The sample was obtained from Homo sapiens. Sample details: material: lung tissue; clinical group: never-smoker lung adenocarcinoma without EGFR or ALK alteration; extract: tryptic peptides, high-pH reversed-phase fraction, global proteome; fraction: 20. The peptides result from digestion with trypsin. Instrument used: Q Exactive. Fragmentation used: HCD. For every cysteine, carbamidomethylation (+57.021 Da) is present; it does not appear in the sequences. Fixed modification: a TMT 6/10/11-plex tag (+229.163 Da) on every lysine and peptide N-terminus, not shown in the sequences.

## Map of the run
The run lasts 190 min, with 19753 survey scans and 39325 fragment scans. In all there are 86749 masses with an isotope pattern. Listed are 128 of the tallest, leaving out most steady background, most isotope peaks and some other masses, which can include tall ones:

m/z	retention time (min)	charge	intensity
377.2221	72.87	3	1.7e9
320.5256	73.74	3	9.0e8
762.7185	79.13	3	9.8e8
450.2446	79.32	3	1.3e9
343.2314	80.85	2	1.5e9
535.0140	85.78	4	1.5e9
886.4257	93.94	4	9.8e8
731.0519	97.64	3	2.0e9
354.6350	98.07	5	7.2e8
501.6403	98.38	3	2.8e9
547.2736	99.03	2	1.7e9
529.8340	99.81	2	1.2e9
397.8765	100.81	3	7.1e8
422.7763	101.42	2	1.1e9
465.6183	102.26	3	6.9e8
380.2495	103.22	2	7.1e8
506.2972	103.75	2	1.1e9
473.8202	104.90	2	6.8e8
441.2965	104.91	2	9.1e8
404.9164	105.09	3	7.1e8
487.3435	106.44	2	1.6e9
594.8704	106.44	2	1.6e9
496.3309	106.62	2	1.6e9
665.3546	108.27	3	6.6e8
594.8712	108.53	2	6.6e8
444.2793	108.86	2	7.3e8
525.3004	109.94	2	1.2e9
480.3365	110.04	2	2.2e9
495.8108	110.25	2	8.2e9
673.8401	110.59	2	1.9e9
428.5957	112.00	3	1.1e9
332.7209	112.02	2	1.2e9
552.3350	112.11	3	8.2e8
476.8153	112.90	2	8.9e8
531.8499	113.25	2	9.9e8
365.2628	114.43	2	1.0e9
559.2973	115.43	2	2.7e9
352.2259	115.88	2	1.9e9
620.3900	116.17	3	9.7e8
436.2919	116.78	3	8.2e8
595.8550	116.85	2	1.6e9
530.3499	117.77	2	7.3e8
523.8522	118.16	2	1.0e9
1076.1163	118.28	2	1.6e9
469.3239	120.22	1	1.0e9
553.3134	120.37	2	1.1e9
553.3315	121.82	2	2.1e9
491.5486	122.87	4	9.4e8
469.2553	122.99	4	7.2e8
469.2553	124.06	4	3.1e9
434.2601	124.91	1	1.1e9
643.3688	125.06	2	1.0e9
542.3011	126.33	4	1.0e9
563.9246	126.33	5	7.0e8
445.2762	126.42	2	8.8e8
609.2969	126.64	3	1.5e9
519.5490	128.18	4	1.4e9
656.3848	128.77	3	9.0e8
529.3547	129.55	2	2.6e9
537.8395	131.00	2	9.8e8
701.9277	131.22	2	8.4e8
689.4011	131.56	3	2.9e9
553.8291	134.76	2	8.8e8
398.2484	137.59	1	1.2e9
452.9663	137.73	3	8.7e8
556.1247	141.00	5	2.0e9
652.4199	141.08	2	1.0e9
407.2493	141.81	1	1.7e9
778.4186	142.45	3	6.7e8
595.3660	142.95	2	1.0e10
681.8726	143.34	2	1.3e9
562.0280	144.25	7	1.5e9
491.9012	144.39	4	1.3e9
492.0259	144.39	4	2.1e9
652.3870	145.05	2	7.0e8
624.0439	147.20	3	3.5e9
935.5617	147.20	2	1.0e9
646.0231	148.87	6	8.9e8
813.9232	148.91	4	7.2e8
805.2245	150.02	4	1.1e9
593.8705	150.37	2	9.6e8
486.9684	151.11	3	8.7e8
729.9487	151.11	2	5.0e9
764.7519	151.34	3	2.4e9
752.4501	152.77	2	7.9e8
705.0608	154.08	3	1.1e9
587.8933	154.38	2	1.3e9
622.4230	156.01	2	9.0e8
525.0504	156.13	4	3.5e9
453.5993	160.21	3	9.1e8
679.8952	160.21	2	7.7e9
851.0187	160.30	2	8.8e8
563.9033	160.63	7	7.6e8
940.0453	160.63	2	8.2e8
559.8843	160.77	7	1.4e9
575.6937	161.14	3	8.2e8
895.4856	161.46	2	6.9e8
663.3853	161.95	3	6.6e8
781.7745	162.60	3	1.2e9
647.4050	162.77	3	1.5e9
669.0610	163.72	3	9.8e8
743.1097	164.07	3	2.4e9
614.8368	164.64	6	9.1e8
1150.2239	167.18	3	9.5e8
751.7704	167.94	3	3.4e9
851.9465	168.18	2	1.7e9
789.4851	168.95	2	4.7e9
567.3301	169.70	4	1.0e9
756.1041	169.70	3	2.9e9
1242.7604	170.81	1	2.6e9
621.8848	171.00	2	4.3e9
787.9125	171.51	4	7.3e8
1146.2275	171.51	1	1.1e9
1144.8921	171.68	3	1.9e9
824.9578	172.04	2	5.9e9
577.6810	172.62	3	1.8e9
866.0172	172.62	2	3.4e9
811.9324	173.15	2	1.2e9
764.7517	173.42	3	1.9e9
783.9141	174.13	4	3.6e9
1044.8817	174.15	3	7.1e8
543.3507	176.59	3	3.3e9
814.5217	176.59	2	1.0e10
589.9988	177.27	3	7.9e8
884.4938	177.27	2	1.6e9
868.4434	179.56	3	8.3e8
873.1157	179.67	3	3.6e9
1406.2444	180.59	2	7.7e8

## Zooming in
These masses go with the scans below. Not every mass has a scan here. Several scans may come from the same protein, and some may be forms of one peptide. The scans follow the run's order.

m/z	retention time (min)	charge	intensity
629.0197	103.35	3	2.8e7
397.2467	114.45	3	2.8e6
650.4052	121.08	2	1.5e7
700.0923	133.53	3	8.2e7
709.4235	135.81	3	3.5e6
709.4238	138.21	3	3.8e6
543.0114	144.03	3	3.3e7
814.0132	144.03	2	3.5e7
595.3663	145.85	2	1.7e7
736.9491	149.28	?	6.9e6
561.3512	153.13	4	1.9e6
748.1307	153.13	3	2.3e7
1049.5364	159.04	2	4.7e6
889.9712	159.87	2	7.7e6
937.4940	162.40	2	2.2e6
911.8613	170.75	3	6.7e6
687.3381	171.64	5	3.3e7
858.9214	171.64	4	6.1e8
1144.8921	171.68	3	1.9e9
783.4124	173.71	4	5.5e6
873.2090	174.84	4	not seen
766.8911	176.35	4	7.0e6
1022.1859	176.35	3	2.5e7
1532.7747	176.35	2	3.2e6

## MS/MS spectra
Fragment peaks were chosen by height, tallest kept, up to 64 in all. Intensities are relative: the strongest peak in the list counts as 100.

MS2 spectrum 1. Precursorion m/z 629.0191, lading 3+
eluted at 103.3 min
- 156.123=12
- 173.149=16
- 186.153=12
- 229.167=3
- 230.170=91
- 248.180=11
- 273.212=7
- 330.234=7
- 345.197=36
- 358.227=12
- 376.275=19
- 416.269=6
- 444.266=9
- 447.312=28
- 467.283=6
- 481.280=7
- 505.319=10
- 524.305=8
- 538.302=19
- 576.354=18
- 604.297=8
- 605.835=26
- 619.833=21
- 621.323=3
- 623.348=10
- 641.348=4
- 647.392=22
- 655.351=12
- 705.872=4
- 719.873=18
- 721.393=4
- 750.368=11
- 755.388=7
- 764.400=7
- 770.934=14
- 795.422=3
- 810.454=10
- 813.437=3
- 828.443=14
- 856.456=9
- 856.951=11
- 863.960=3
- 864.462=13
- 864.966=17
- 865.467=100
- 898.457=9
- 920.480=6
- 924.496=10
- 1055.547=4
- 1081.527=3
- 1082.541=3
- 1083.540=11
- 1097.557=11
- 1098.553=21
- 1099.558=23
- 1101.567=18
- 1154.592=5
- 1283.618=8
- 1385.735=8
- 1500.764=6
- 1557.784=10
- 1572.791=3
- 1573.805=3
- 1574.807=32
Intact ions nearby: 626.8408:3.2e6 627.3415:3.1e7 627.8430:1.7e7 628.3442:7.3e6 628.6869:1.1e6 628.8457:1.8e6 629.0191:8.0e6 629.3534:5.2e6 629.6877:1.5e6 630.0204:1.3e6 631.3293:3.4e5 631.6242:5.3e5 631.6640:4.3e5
Labelled peaks: y(1) +K at 376.275 | y(2) +A at 447.312 | y(3) +E at 576.354 | y(4) +A at 647.392 | y(5) +Y at 810.454 | y(6) +N at 924.496 | y(8)²⁺ +CK at 721.393 | y(9)²⁺ +V at 770.934 | b(1) +D at 345.197 | b(2) +V at 444.266 | b(3) +C at 604.297 | b(4)²⁺ +K at 481.280 | b(5)²⁺ +N at 538.302 | b(6)²⁺ +Y at 619.833 | b(7)²⁺ +A at 655.351 | b(8)²⁺ +E at 719.873 | b(9)²⁺ +A at 755.388 | a(2) at 416.269 | prec-NH3³⁺ at 623.348 | tag ion at 230.170
Rank 1: DVCKNYAEAK [0.99]
From: Albumin (ALB, P02768)

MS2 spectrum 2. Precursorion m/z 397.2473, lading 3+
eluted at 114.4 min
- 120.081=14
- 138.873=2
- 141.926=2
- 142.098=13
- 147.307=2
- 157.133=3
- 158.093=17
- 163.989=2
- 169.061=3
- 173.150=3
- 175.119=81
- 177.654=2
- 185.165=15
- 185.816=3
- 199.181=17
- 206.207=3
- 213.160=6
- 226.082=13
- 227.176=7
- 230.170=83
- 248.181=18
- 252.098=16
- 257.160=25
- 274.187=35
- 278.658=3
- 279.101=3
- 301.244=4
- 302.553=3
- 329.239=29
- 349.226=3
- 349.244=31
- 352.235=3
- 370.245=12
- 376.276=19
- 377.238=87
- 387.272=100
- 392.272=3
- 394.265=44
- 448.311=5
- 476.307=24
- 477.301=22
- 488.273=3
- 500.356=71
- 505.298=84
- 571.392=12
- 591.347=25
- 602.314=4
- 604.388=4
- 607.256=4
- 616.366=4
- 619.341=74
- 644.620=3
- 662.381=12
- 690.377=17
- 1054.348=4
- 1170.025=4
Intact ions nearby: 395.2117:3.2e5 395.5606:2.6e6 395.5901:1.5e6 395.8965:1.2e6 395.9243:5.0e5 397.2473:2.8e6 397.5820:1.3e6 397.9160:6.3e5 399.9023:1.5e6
Labelled peaks: y(1) +R at 175.119 | y(2) +V at 274.187 | y(3) +L at 387.272 | y(4) +L at 500.356 | y(5) +A at 571.392 | b(1) +F at 377.238 | b(2) +Q at 505.298 | b(3) +N at 619.341 | b(4) +A at 690.377 | y(1)-NH3 at 158.093 | y(2)-NH3 at 257.160 | y(3)-NH3 at 370.245 | b(2)-NH3 at 488.273 | b(3)-NH3 at 602.314 | a(1) at 349.244 | a(2) at 477.301 | a(3) at 591.347 | a(4) at 662.381 | int. LV-CO at 185.165 | int. LL-CO at 199.181 | int. LV at 213.160 | int. LL at 227.176 | imm(F) at 120.081 | tag ion at 230.170
Rank 1: FQNALLVR [0.60]; else FQNALIVR [0.35]
Mass alone cannot separate the I and L versions.
From: Albumin (ALB, P02768)

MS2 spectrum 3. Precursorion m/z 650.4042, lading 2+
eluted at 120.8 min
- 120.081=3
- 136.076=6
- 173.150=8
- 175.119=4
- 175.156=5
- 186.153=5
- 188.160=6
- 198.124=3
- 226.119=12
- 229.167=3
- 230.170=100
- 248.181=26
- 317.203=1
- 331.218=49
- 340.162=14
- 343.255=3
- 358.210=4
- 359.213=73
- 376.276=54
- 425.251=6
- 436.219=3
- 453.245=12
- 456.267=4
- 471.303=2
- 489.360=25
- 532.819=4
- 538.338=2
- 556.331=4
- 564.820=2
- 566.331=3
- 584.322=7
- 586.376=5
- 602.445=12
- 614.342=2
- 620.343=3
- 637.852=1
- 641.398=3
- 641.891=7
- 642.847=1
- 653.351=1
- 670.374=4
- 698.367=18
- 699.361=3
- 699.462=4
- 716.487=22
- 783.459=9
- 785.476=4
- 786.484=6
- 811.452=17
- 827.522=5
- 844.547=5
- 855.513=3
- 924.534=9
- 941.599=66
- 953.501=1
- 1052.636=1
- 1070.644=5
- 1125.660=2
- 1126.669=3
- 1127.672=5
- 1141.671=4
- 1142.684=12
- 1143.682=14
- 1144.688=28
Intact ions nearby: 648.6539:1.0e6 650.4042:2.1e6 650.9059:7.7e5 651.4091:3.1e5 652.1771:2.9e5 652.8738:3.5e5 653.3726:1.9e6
Labelled peaks: y(1) +K at 376.276 | y(2) +I at 489.360 | y(3) +L at 602.445 | y(4) +N at 716.487 | y(5) +Q at 844.547 | y(6) +P at 941.599 | y(6)²⁺ at 471.303 | b(1) +E at 359.213 | b(2) +P at 456.267 | b(3) +Q at 584.322 | b(4) +N at 698.367 | b(5) +L at 811.452 | b(6) +I at 924.534 | y(4)-NH3 at 699.462 | y(5)-NH3 at 827.522 | a(1) at 331.218 | a(3) at 556.331 | a(4) at 670.374 | a(5) at 783.459 | prec-H2O²⁺ at 641.398 | prec-NH3²⁺ at 641.891 | int. PQ-CO at 198.124 | int. PQ at 226.119 | int. PQN at 340.162 | int. PQNL at 453.245 | int. PQNLI at 566.331 | tag ion at 230.170
Rank 1: EPQNLIK [0.99]
From: Albumin (ALB, P02768)

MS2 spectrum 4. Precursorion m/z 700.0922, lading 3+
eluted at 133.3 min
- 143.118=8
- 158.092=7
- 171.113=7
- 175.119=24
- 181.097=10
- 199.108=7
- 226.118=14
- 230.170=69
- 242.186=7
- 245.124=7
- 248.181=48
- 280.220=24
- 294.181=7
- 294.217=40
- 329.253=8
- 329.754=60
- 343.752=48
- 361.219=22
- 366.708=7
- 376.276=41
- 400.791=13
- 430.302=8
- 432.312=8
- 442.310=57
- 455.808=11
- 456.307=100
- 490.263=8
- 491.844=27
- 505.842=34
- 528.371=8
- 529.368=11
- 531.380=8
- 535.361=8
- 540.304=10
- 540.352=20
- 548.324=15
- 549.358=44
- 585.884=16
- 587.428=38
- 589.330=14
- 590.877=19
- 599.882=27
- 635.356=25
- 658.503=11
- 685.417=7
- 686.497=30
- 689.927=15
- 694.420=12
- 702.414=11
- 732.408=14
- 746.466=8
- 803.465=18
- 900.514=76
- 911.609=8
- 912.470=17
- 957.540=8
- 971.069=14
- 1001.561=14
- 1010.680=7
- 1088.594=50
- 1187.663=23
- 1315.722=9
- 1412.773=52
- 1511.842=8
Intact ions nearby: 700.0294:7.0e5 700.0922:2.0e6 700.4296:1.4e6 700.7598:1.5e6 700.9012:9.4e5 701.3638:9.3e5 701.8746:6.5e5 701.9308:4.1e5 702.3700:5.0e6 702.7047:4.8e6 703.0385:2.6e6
Labelled peaks: y(1) +R at 175.119 | y(3) +VS at 361.219 | y(4) +E at 490.263 | y(5) +V at 589.330 | y(6) +L at 702.414 | y(7) +T at 803.465 | y(8) +P at 900.514 | y(9) +T at 1001.561 | y(10) +S at 1088.594 | y(11) +V at 1187.663 | y(12) +Q at 1315.722 | y(13) +P at 1412.773 | y(14) +V at 1511.842 | b(1) +K at 587.428 | b(1)²⁺ at 294.217 | b(2) +V at 686.497 | b(2)²⁺ at 343.752 | b(4) +PQ at 911.609 | b(4)²⁺ at 456.307 | b(5) +V at 1010.680 | b(5)²⁺ at 505.842 | b(6)²⁺ +S at 549.358 | b(7)²⁺ +T at 599.882 | y(1)-NH3 at 158.092 | y(2)-NH3 at 245.124 | b(6)-H2O²⁺ at 540.352 | b(7)-H2O²⁺ at 590.877 | b(9)-H2O²⁺ at 689.927 | b(10)-H2O²⁺ at 746.466 | a(2) at 658.503 | prec-NH3³⁺ at 694.420 | int. TP-CO at 171.113 | int. TP-H2O at 181.097 | int. TP at 199.108 | int. PQ at 226.118 | int. PTLVE at 540.304 | tag ion at 230.170
Rank 1: KVPQVSTPTLVEVSR [0.99]
From: Albumin (ALB, P02768)

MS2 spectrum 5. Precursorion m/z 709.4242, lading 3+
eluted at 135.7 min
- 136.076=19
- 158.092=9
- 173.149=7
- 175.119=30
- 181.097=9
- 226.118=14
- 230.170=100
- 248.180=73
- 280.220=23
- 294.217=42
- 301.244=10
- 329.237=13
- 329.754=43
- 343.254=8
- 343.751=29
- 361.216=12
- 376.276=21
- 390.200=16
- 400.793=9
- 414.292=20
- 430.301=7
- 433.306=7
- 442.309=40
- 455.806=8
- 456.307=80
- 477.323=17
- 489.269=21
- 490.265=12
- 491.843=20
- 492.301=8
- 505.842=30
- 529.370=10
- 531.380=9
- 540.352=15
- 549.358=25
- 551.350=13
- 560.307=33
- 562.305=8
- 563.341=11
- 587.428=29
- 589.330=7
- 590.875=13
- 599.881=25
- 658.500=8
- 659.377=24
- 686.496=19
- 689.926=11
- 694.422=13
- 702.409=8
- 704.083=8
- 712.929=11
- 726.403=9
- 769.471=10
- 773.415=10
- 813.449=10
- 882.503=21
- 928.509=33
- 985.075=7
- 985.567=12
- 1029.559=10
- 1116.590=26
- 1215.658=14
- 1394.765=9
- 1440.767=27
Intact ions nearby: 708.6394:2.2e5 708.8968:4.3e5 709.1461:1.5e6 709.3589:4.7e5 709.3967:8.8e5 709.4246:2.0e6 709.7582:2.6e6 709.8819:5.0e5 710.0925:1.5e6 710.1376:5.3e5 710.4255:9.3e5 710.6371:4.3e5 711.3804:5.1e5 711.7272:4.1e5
Against scan 4, this peptide measures about 28.00 Da heavier. Shared peaks include scan 4's b(5)²⁺, b(6)²⁺, b(7)²⁺, y(1), y(3), y(4), y(5) and y(6). Moved by the same mass: that scan's y(8) to 928.509, y(9) to 1029.559, y(10) to 1116.590, y(11) to 1215.658, y(13) to 1440.767.
Labelled peaks: y(1) +R at 175.119 | y(3) +VS at 361.216 | y(4) +E at 490.265 | y(5) +V at 589.330 | y(6) +L at 702.409 | y(8) +PT[Formyl] at 928.509 | y(9) +T at 1029.559 | y(10) +S at 1116.590 | y(11) +V at 1215.658 | y(13) +PQ at 1440.767 | b(1) +K at 587.428 | b(1)²⁺ at 294.217 | b(2) +V at 686.496 | b(2)²⁺ at 343.751 | b(4)²⁺ +PQ at 456.307 | b(5)²⁺ +V at 505.842 | b(6)²⁺ +S at 549.358 | b(7)²⁺ +T at 599.881 | b(9)²⁺ +PT[Formyl] at 712.929 | b(10)²⁺ +L at 769.471 | y(1)-NH3 at 158.092 | y(7)-H2O at 813.449 | b(6)-H2O²⁺ at 540.352 | b(7)-H2O²⁺ at 590.875 | a(2) at 658.500 | int. PQ at 226.118 | tag ion at 230.170
Rank 1: KVPQVSTPT[Formyl]LVEVSR [0.90]
From: Albumin (ALB, P02768)

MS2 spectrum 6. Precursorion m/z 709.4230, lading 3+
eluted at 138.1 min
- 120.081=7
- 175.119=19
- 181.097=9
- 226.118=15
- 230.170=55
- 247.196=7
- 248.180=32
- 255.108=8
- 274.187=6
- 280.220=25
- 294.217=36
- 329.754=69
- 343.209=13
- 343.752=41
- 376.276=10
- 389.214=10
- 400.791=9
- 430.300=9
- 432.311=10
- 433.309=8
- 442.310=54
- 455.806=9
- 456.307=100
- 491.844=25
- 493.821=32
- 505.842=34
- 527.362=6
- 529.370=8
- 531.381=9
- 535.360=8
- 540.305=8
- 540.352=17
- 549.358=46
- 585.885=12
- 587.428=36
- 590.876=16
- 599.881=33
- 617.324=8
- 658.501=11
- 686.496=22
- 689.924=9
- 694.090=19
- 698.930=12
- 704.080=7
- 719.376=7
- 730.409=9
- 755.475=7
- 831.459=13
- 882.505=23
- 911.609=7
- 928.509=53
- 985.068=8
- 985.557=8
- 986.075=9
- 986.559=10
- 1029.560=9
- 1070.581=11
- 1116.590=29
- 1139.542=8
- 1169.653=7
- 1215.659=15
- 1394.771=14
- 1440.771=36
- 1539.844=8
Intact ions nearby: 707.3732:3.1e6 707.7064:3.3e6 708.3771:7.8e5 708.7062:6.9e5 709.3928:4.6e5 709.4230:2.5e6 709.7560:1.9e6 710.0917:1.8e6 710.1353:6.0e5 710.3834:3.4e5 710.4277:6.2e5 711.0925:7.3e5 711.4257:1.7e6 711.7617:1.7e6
Same precursor as scan 5, but 2 min later. A modification may sit on another residue here, which would move the fragments between the two sites. Recurring here: scan 5's b(6)²⁺, b(7)²⁺, y(1), y(8), y(9), y(10), y(11) and y(13).
Labelled peaks: y(1) +R at 175.119 | y(3) +VS[Formyl] at 389.214 | y(5) +VE at 617.324 | y(6) +L at 730.409 | y(7) +T at 831.459 | y(8) +P at 928.509 | y(9) +T at 1029.560 | y(10) +S at 1116.590 | y(11) +V at 1215.659 | y(13) +PQ at 1440.771 | y(14) +V at 1539.844 | b(1) +K at 587.428 | b(1)²⁺ at 294.217 | b(2) +V at 686.496 | b(2)²⁺ at 343.752 | b(4) +PQ at 911.609 | b(4)²⁺ at 456.307 | b(5)²⁺ +V at 505.842 | b(6)²⁺ +S at 549.358 | b(7)²⁺ +T at 599.881 | b(9)²⁺ +PT at 698.930 | b(10)²⁺ +L at 755.475 | b(6)-H2O²⁺ at 540.352 | b(7)-H2O²⁺ at 590.876 | b(9)-H2O²⁺ at 689.924 | a(2) at 658.501 | int. PQ at 226.118 | int. PTLVE at 540.305 | tag ion at 230.170
Rank 1: KVPQVSTPTLVEVS[Formyl]R [0.85]
From: Albumin (ALB, P02768)

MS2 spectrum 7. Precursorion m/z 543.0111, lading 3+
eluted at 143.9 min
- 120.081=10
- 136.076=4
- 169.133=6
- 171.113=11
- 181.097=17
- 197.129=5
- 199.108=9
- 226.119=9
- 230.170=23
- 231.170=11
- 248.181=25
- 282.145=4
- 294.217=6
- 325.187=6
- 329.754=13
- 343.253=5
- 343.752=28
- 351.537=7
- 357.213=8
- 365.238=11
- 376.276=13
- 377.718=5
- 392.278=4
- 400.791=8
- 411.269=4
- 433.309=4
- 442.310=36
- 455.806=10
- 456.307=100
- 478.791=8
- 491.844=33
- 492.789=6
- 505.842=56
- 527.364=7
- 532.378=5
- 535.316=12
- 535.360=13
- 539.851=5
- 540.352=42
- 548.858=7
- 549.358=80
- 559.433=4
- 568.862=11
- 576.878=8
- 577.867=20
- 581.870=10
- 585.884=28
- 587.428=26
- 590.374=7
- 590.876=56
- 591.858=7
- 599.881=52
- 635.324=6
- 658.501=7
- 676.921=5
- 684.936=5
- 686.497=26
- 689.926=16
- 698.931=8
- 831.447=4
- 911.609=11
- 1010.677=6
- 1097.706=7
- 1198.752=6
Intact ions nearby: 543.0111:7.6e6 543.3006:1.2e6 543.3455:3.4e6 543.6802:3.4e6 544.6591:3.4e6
Relative to scan 4, this peptide measures about 471.24 Da lighter. Shared peaks include scan 4's b(2), b(2)²⁺, b(4), b(4)²⁺, b(5), b(5)²⁺, b(6)²⁺ and b(7)²⁺. Shifted by that mass: that scan's y(6) to 231.170 (y(2) here).
Labelled peaks: y(2) +LV at 231.170 | b(1) +K at 587.428 | b(1)²⁺ at 294.217 | b(2) +V at 686.497 | b(2)²⁺ at 343.752 | b(3)²⁺ +P at 392.278 | b(4) +Q at 911.609 | b(4)²⁺ at 456.307 | b(5) +V at 1010.677 | b(5)²⁺ at 505.842 | b(6) +S at 1097.706 | b(6)²⁺ at 549.358 | b(7) +T at 1198.752 | b(7)²⁺ at 599.881 | b(9)²⁺ +PT at 698.931 | b(6)-H2O²⁺ at 540.352 | b(7)-H2O²⁺ at 590.876 | b(9)-H2O²⁺ at 689.926 | a(1) at 559.433 | a(2) at 658.501 | int. VP-CO at 169.133 | int. TP-CO at 171.113 | int. TP-H2O at 181.097 | int. VP at 197.129 | int. TP at 199.108 | int. PQ at 226.119 | int. VPQ at 325.187 | tag ion at 230.170
Rank 1: KVPQVSTPTLV [0.99]
From: Albumin (ALB, P02768)

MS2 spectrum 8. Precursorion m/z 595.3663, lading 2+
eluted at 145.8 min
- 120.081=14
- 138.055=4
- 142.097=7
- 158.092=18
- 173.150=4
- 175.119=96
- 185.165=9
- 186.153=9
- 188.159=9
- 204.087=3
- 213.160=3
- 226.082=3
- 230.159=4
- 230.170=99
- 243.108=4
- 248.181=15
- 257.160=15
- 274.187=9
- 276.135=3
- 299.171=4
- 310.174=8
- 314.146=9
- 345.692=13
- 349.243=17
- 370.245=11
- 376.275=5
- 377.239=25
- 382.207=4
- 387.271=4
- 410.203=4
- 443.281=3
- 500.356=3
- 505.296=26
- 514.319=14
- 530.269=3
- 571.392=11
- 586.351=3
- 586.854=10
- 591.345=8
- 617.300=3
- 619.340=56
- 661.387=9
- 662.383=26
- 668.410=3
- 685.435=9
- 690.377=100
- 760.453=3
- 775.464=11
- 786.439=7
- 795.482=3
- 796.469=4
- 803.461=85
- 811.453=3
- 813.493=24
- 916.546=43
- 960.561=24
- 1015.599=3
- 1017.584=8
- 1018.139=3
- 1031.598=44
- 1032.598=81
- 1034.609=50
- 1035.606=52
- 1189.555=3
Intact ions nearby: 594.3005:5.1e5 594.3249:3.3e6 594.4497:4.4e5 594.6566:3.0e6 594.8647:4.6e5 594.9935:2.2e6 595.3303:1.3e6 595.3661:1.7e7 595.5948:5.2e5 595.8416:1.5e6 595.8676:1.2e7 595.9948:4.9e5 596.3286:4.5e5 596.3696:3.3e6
Labelled peaks: y(1) +R at 175.119 | y(2) +V at 274.187 | y(3) +L at 387.271 | y(4) +L at 500.356 | y(5) +A at 571.392 | y(6) +N at 685.435 | y(7) +Q at 813.493 | b(1) +F at 377.239 | b(2) +Q at 505.296 | b(3) +N at 619.340 | b(4) +A at 690.377 | b(5) +L at 803.461 | b(6) +L at 916.546 | y(1)-NH3 at 158.092 | y(2)-NH3 at 257.160 | y(3)-NH3 at 370.245 | y(6)-NH3 at 668.410 | y(7)-NH3 at 796.469 | b(5)-NH3 at 786.439 | a(1) at 349.243 | a(3) at 591.345 | a(4) at 662.383 | a(5) at 775.464 | prec-NH3²⁺ at 586.854 | int. LV-CO at 185.165 | int. LV at 213.160 | int. QN at 243.108 | int. NAL at 299.171 | int. QNA at 314.146 | imm(F) at 120.081 | tag ion at 230.170
Rank 1: FQNALLVR [0.60]; else FQNALIVR [0.35]
Mass alone cannot separate the I and L versions.
From: Albumin (ALB, P02768)

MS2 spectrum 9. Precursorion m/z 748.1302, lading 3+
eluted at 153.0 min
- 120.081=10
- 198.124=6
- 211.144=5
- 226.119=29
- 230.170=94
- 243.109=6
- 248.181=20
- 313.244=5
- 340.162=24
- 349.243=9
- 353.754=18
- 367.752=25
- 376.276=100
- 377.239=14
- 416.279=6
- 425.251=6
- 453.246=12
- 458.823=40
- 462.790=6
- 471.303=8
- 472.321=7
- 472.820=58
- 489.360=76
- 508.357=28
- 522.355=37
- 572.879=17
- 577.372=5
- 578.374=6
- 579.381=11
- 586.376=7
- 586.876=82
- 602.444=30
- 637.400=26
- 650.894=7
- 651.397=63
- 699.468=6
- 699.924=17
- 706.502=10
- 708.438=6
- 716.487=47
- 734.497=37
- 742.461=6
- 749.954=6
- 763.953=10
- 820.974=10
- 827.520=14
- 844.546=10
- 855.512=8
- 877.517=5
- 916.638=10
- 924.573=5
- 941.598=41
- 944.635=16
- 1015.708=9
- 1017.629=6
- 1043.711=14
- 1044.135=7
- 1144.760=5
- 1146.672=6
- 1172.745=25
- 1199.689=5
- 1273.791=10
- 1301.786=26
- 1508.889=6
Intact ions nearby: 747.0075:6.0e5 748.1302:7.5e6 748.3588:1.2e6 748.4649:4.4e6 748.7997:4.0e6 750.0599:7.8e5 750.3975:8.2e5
Compared with scan 3, this peptide measures about 942.57 Da heavier. Shared peaks include that scan's y(1), y(2), y(3), y(4), y(5), y(6) and y(6)²⁺. Moved by the same mass: that scan's b(1) to 1301.786 (b(7) here).
Labelled peaks: y(1) +K at 376.276 | y(2) +I at 489.360 | y(3) +L at 602.444 | y(4) +N at 716.487 | y(5) +Q at 844.546 | y(6) +P at 941.598 | y(6)²⁺ at 471.303 | y(8) +EE at 1199.689 | y(11) +PLV at 1508.889 | b(1) +F at 377.239 | b(2) +K at 734.497 | b(2)²⁺ at 367.752 | b(3)²⁺ +P at 416.279 | b(4) +L at 944.635 | b(4)²⁺ at 472.820 | b(5) +V at 1043.711 | b(5)²⁺ at 522.355 | b(6) +E at 1172.745 | b(6)²⁺ at 586.876 | b(7) +E at 1301.786 | b(7)²⁺ at 651.397 | b(8)²⁺ +P at 699.924 | b(9)²⁺ +Q at 763.953 | b(10)²⁺ +N at 820.974 | b(11)²⁺ +L at 877.517 | y(5)-NH3 at 827.520 | y(6)-NH3 at 924.573 | y(6)-NH3²⁺ at 462.790 | a(1) at 349.243 | a(2) at 706.502 | a(4) at 916.638 | a(5) at 1015.708 | a(7) at 1273.791 | prec-NH3³⁺ at 742.461 | int. PQ-CO at 198.124 | int. PL at 211.144 | int. PQ at 226.119 | int. QN at 243.109 | int. PQN at 340.162 | int. PQNL at 453.246 | imm(F) at 120.081 | tag ion at 230.170
Rank 1: FKPLVEEPQNLIK [0.99]
From: Albumin (ALB, P02768)

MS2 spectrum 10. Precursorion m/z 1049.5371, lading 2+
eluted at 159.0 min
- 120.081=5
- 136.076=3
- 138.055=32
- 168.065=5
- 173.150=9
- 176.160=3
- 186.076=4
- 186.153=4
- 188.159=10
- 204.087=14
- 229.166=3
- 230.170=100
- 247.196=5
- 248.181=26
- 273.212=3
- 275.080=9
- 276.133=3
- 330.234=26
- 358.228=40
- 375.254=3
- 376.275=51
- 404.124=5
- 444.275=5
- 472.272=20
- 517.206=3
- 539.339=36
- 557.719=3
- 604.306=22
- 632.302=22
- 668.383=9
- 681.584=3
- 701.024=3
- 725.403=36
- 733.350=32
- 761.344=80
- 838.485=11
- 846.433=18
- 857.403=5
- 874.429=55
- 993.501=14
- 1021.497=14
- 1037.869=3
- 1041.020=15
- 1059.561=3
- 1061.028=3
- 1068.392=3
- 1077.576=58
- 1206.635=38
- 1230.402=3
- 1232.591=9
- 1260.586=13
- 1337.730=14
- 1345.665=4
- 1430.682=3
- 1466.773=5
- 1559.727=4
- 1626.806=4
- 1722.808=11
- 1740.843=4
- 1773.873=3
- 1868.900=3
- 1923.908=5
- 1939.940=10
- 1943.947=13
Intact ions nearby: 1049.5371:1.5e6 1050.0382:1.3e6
Labelled peaks: y(1) +K at 376.275 | y(2) +Y at 539.339 | y(3) +E at 668.383 | y(4) +G at 725.403 | y(5) +L at 838.485 | y(7) +E[Dehydrated]Q at 1077.576 | y(9) +LF at 1337.730 | y(10) +E at 1466.773 | y(11) +C at 1626.806 | y(12) +N at 1740.843 | b(1) +Q at 358.228 | b(2) +N at 472.272 | b(3) +C at 632.302 | b(4) +E at 761.344 | b(5) +L at 874.429 | b(6) +F at 1021.497 | b(8) +E[Dehydrated]Q at 1260.586 | b(10) +LG at 1430.682 | b(11) +E at 1559.727 | b(12) +Y at 1722.808 | y(7)-H2O at 1059.561 | y(8)-H2O at 1206.635 | b(5)-NH3 at 857.403 | a(1) at 330.234 | a(2) at 444.275 | a(3) at 604.306 | a(4) at 733.350 | a(5) at 846.433 | a(6) at 993.501 | a(8) at 1232.591 | prec-NH3²⁺ at 1041.020 | int. NC at 275.080 | int. NCE at 404.124 | int. NCEL at 517.206 | imm(F) at 120.081 | imm(Y) at 136.076 | tag ion at 230.170
Rank 1: QNCELFE[Dehydrated]QLGEYK [0.90]
From: Albumin (ALB, P02768)

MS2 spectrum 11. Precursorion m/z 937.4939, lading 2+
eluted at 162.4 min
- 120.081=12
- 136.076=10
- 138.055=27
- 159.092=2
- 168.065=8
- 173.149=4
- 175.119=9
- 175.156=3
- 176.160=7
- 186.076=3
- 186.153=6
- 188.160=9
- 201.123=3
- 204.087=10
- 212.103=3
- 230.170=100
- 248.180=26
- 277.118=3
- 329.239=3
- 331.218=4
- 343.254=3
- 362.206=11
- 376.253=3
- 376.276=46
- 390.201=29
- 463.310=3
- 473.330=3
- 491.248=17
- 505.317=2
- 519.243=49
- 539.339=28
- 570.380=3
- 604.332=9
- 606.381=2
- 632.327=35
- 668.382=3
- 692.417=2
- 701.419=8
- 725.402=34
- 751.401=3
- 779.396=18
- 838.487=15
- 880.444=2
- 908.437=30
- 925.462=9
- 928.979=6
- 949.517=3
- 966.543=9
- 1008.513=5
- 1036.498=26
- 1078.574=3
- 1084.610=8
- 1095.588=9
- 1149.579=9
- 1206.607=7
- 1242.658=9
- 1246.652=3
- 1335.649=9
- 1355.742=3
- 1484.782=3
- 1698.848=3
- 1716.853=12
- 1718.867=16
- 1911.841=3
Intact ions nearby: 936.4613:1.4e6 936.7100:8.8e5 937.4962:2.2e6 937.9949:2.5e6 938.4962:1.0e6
Compared with scan 10, the neutral mass is about 224.09 Da lighter. Shared peaks include scan 10's y(1), y(2), y(3), y(4) and y(5). Shifted by that mass: that scan's b(8) to 1036.498 (b(6) here), b(10) to 1206.607 (b(8) here), b(11) to 1335.649 (b(9) here).
Labelled peaks: y(1) +K at 376.276 | y(2) +Y at 539.339 | y(3) +E at 668.382 | y(4) +G at 725.402 | y(5) +L at 838.487 | y(6) +Q at 966.543 | y(7) +E at 1095.588 | y(8) +F at 1242.658 | y(9) +L at 1355.742 | y(10) +E at 1484.782 | b(1) +C at 390.201 | b(2) +E at 519.243 | b(3) +L at 632.327 | b(4) +F at 779.396 | b(5) +E at 908.437 | b(6) +Q at 1036.498 | b(7) +L at 1149.579 | b(8) +G at 1206.607 | b(9) +E at 1335.649 | y(6)-NH3 at 949.517 | a(1) at 362.206 | a(2) at 491.248 | a(3) at 604.332 | a(4) at 751.401 | a(5) at 880.444 | prec-NH3²⁺ at 928.979 | int. FE at 277.118 | imm(F) at 120.081 | imm(Y) at 136.076 | tag ion at 230.170
Rank 1: CELFEQLGEYK [0.99]
From: Albumin (ALB, P02768)

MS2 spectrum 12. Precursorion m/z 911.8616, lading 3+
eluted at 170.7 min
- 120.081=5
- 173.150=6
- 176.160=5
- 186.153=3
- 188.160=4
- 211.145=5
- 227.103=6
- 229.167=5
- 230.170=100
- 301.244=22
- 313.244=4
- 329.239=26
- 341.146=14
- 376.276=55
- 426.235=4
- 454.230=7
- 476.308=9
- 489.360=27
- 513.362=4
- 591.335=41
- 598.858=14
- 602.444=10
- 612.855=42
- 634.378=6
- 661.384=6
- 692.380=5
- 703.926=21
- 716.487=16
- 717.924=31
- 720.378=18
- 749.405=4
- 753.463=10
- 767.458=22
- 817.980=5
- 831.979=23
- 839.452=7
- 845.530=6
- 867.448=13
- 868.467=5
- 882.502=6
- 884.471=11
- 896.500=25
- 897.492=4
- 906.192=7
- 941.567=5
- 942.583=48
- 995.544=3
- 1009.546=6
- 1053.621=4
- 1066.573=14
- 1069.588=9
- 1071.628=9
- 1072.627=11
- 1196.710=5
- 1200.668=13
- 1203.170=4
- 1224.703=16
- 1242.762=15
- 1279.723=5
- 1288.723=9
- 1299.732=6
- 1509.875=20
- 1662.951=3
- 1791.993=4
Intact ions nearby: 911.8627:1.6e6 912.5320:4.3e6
Relative to scan 9, this peptide measures about 491.19 Da heavier. The peaks in common include that scan's y(1), y(2), y(3) and y(4). Shifted by that mass, divided by the ion's charge: that scan's b(9)²⁺ to 1009.546 (b(13)²⁺ here), b(10)²⁺ to 1066.573 (b(14)²⁺ here).
Labelled peaks: y(1) +K at 376.276 | y(2) +I at 489.360 | y(3) +L at 602.444 | y(4) +N at 716.487 | y(5) +Q[Deamidated] at 845.530 | y(6) +P at 942.583 | y(7) +E at 1071.628 | y(8) +E at 1200.668 | y(9) +V at 1299.732 | y(11) +PL at 1509.875 | y(16)²⁺ at 1203.170 | b(1) +V at 329.239 | b(2) +F at 476.308 | b(3) +D at 591.335 | b(4) +E at 720.378 | b(5) +F at 867.448 | b(6) +K at 1224.703 | b(6)²⁺ at 612.855 | b(7)²⁺ +P at 661.384 | b(8)²⁺ +L at 717.924 | b(9)²⁺ +V at 767.458 | b(10) +E at 1662.951 | b(10)²⁺ at 831.979 | b(11) +E at 1791.993 | b(11)²⁺ at 896.500 | b(13)²⁺ +PQ[Deamidated] at 1009.546 | b(14)²⁺ +N at 1066.573 | y(7)-H2O at 1053.621 | a(1) at 301.244 | a(4) at 692.380 | a(5) at 839.452 | a(6) at 1196.710 | prec-NH3³⁺ at 906.192 | int. PL at 211.145 | int. EP at 227.103 | int. PQ[Deamidated]N at 341.146 | int. PQ[Deamidated]NL at 454.230 | int. EFK at 634.378 | int. DEFK at 749.405 | imm(F) at 120.081 | tag ion at 230.170 | y(7) isotope at 1072.627
Rank 1: VFDEFKPLVEEPQ[Deamidated]NLIK [0.98]
From: Albumin (ALB, P02768)

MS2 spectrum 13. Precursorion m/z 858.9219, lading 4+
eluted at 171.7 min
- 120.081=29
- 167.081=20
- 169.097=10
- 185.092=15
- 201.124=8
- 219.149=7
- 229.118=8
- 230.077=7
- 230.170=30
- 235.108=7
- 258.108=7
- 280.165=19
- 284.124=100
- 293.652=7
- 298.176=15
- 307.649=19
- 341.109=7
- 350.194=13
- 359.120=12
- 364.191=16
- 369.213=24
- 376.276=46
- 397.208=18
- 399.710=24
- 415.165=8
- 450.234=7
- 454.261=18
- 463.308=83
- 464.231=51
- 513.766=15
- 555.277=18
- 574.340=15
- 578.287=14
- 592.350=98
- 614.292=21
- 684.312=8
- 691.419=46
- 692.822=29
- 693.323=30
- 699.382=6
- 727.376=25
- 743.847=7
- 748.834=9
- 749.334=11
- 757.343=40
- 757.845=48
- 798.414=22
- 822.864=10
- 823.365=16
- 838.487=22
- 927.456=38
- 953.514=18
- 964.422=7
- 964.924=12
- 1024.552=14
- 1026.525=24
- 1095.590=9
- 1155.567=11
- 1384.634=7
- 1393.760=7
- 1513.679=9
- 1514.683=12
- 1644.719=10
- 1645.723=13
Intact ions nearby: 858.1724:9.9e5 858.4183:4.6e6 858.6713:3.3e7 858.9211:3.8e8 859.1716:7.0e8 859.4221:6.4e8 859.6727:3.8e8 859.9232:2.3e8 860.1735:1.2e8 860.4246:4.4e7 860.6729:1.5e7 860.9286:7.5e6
Labelled peaks: y(1) +K at 376.276 | y(2) +S at 463.308 | y(3) +E at 592.350 | y(4) +V at 691.419 | y(5) +F at 838.487 | y(6) +D at 953.514 | y(7) +A at 1024.552 | y(8) +A at 1095.590 | b(2) +SH at 454.261 | b(3) +C at 614.292 | b(3)²⁺ at 307.649 | b(4) +I at 727.376 | b(4)²⁺ at 364.191 | b(5) +A at 798.414 | b(5)²⁺ at 399.710 | b(6) +E at 927.456 | b(6)²⁺ at 464.231 | b(7) +V at 1026.525 | b(7)²⁺ at 513.766 | b(8) +E at 1155.567 | b(8)²⁺ at 578.287 | b(10) +ND at 1384.634 | b(10)²⁺ at 692.822 | b(11) +E at 1513.679 | b(11)²⁺ at 757.343 | b(12) +M at 1644.719 | b(12)²⁺ at 822.864 | b(15)²⁺ +PAD at 964.422 | y(3)-H2O at 574.340 | b(10)-NH3²⁺ at 684.312 | b(11)-NH3²⁺ at 748.834 | a(4) at 699.382 | int. PS-H2O at 167.081 | int. PA at 169.097 | int. PS at 185.092 | int. SL at 201.124 | int. EV at 229.118 | int. ND at 230.077 | int. AAD at 258.108 | int. LPS-H2O at 280.165 | int. PAD at 284.124 | int. LPS at 298.176 | int. END-H2O at 341.109 | int. END at 359.120 | int. PSLA at 369.213 | int. PADL at 397.208 | int. MPAD at 415.165 | int. PSLAAD at 555.277 | imm(F) at 120.081 | tag ion at 230.170 | b(10)²⁺ isotope at 693.323 | b(11)-NH3²⁺ isotope at 749.334 | b(11)²⁺ isotope at 757.845 | b(12)²⁺ isotope at 823.365 | b(15)²⁺ isotope at 964.924 | b(11) isotope at 1514.683 | b(12) isotope at 1645.723
Rank 1: SHCIAEVENDEMPADLPSLAADFVESK [0.99]
From: Albumin (ALB, P02768)

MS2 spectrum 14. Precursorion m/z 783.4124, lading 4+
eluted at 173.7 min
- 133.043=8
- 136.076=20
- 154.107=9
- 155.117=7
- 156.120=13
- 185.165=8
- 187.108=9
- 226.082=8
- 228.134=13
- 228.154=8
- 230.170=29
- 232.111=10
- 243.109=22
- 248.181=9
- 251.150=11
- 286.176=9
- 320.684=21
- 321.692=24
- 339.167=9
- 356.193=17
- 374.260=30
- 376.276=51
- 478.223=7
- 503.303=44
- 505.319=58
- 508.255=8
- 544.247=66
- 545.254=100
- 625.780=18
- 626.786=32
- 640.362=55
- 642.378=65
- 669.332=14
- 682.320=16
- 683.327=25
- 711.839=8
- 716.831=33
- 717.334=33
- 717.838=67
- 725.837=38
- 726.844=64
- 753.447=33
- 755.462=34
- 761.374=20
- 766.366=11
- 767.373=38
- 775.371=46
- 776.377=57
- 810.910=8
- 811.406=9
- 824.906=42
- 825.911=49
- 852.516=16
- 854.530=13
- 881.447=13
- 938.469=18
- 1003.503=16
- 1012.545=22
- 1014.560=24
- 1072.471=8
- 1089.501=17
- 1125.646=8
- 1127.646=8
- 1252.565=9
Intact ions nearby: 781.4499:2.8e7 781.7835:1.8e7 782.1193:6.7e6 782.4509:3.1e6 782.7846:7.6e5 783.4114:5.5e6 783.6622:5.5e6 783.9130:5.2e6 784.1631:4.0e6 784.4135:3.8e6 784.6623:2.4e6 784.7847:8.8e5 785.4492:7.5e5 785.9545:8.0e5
Labelled peaks: y(1) +K at 376.276 | y(2) +E at 505.319 | y(3) +H at 642.378 | y(3)²⁺ at 321.692 | y(4) +L at 755.462 | y(5) +V at 854.530 | y(6) +C at 1014.560 | y(7) +L at 1127.646 | b(7)²⁺ at 544.247 | b(8)²⁺ +Y at 625.780 | b(9)²⁺ +L at 682.320 | b(10)²⁺ +S at 725.837 | b(11)²⁺ +V at 775.371 | b(12)²⁺ +V at 824.906 | b(13)²⁺ +L at 881.447 | b(14)²⁺ +N at 938.469 | b(10)-H2O²⁺ at 716.831 | b(11)-H2O²⁺ at 766.366 | int. SVV at 286.176 | int. LNQ at 356.193 | imm(C(cam)) at 133.043 | imm(Y) at 136.076 | tag ion at 230.170 | b(10)-H2O²⁺ isotope at 717.334
Rank 1: RM[Oxidation]PCAED[Dehydrated]YLSVVLNQLCVLHEK [0.60]; else RM[Oxidation]PCAE[Dehydrated]DYLSVVLNQLCVLHEK [0.25]
Localization is not certain.
From: Albumin (ALB, P02768)

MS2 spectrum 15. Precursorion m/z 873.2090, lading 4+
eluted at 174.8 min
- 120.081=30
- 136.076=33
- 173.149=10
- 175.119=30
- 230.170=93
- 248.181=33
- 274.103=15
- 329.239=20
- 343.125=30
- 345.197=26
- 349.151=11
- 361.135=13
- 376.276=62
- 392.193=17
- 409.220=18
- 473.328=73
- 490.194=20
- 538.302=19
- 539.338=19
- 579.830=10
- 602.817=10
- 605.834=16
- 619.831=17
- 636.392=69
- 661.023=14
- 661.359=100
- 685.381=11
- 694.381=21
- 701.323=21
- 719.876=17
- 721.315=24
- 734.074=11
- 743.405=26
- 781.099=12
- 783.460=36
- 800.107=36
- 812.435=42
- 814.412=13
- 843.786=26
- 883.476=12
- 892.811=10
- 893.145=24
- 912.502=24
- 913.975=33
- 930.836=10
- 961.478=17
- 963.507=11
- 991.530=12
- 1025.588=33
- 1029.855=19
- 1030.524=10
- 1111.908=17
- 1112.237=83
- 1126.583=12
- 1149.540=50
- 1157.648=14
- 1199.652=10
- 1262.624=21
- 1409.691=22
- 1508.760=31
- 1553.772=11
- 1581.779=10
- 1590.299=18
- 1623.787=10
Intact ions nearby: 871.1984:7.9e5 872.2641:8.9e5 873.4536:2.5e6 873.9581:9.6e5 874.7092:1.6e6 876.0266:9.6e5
Relative to scan 1, this peptide measures about 1604.77 Da heavier. The peaks in common include scan 1's b(1), b(5)²⁺, b(6)²⁺ and b(8)²⁺.
Labelled peaks: y(1) +R at 175.119 | y(3) +YA at 409.220 | y(5) +YE at 701.323 | y(6) +L at 814.412 | y(7) +F at 961.478 | y(9) +GM at 1149.540 | y(10) +L at 1262.624 | y(11) +F at 1409.691 | y(12) +V at 1508.760 | y(13) +D at 1623.787 | y(14)³⁺ +K at 661.023 | y(17)²⁺ +AEA at 1126.583 | b(1) +D at 345.197 | b(5)²⁺ at 538.302 | b(6)²⁺ +Y at 619.831 | b(8)²⁺ +AE at 719.876 | b(11)²⁺ +AKD at 991.530 | b(11)³⁺ at 661.359 | b(12)³⁺ +V at 694.381 | b(13)³⁺ +F at 743.405 | b(14)³⁺ +L at 781.099 | b(15)²⁺ +G at 1199.652 | b(15)³⁺ at 800.107 | b(16)³⁺ +M at 843.786 | b(17)³⁺ +F at 892.811 | y(3)-NH3 at 392.193 | int. NYA at 349.151 | imm(F) at 120.081 | imm(Y) at 136.076 | tag ion at 230.170 | b(17)³⁺ isotope at 893.145
Rank 1: DVCKNYAEAKDVFLGMFLYEYAR [0.99]
From: Albumin (ALB, P02768)

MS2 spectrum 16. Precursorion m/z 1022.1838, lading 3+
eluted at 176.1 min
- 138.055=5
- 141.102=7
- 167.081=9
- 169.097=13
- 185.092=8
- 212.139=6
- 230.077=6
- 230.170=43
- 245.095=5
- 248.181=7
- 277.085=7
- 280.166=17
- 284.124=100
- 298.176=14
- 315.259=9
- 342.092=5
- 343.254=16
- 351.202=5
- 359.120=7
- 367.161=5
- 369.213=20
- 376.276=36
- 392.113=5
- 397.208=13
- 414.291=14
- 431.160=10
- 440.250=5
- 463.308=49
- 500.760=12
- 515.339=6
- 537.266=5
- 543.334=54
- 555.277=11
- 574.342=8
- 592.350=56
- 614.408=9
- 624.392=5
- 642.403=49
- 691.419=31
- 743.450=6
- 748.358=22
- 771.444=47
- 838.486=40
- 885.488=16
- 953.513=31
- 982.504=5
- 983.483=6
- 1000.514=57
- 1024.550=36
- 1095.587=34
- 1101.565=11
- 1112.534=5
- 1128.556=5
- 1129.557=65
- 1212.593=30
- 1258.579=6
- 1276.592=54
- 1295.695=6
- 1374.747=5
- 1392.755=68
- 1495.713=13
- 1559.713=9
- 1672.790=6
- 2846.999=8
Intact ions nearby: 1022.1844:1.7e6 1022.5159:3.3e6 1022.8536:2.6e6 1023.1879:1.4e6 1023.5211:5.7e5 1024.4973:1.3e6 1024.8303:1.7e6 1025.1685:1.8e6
Against scan 13, the neutral mass is about 368.13 Da lighter. The peaks in common include scan 13's y(1), y(2), y(3), y(4), y(5), y(6), y(7) and y(8). Shifted by that mass: scan 13's b(12) to 1276.592 (b(9) here).
Labelled peaks: y(1) +K at 376.276 | y(2) +S at 463.308 | y(3) +E at 592.350 | y(4) +V at 691.419 | y(5) +F at 838.486 | y(6) +D at 953.513 | y(7) +A at 1024.550 | y(8) +A at 1095.587 | y(10) +SL at 1295.695 | y(11) +P at 1392.755 | b(1) +I at 343.254 | b(2) +A at 414.291 | b(3) +E at 543.334 | b(4) +V at 642.403 | b(5) +E at 771.444 | b(6) +N at 885.488 | b(7) +D at 1000.514 | b(8) +E at 1129.557 | b(9) +M[Oxidation] at 1276.592 | b(12) +PAD at 1559.713 | b(13) +L at 1672.790 | y(3)-H2O at 574.342 | y(11)-H2O at 1374.747 | b(4)-H2O at 624.392 | b(7)-H2O at 982.504 | b(7)-NH3 at 983.483 | b(8)-NH3 at 1112.534 | b(9)-CH4SO at 1212.593 | b(9)-H2O at 1258.579 | b(12)-CH4SO at 1495.713 | a(1) at 315.259 | a(3) at 515.339 | a(4) at 614.408 | a(5) at 743.450 | a(8) at 1101.565 | int. PA-CO at 141.102 | int. PS-H2O at 167.081 | int. PA at 169.097 | int. PS at 185.092 | int. ND at 230.077 | int. M[Oxidation]P at 245.095 | int. EM[Oxidation] at 277.085 | int. LPS-H2O at 280.166 | int. PAD at 284.124 | int. LPS at 298.176 | int. END at 359.120 | int. PSLA at 369.213 | int. DEM[Oxidation] at 392.113 | int. PADL at 397.208 | int. M[Oxidation]PAD at 431.160 | int. PSLAA at 440.250 | int. PSLAAD at 555.277 | tag ion at 230.170
Rank 1: IAEVENDEM[Oxidation]PADLPSLAADFVESK [0.99]
From: Albumin (ALB, P02768)

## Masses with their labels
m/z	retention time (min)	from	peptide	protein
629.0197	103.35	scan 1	DVCKNYAEAK	ALB
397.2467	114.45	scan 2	FQNALLVR (I or L uncertain)	ALB
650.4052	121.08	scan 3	EPQNLIK	ALB
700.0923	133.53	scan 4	KVPQVSTPTLVEVSR	ALB
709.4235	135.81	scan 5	KVPQVSTPT[Formyl]LVEVSR	ALB
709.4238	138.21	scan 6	KVPQVSTPTLVEVS[Formyl]R	ALB
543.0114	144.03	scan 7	KVPQVSTPTLV	ALB
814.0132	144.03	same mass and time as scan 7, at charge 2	KVPQVSTPTLV	ALB
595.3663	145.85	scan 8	FQNALLVR (I or L uncertain)	ALB
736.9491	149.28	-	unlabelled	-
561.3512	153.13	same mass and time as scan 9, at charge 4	FKPLVEEPQNLIK	ALB
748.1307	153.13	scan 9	FKPLVEEPQNLIK	ALB
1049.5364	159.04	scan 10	QNCELFE[Dehydrated]QLGEYK	ALB
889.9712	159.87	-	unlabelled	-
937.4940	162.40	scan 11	CELFEQLGEYK	ALB
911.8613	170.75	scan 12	VFDEFKPLVEEPQ[Deamidated]NLIK	ALB
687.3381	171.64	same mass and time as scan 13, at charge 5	SHCIAEVENDEMPADLPSLAADFVESK	ALB
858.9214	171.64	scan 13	SHCIAEVENDEMPADLPSLAADFVESK	ALB
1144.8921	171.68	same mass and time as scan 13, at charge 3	SHCIAEVENDEMPADLPSLAADFVESK	ALB
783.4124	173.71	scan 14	RM[Oxidation]PCAED[Dehydrated]YLSVVLNQLCVLHEK (site uncertain)	ALB
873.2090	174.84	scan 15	DVCKNYAEAKDVFLGMFLYEYAR	ALB
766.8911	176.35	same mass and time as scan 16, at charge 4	IAEVENDEM[Oxidation]PADLPSLAADFVESK	ALB
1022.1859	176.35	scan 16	IAEVENDEM[Oxidation]PADLPSLAADFVESK	ALB
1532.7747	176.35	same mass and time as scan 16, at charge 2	IAEVENDEM[Oxidation]PADLPSLAADFVESK	ALB

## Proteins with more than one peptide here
- Scans 1, 2, 3, 4, 5, 6, 7, 8, 9, 10, 11, 12, 13, 14, 15 and 16: 13 peptides of Albumin (ALB, P02768). These scans cover residues 311-360, 397-434, 438-452 and 469-490 of its 609 residues.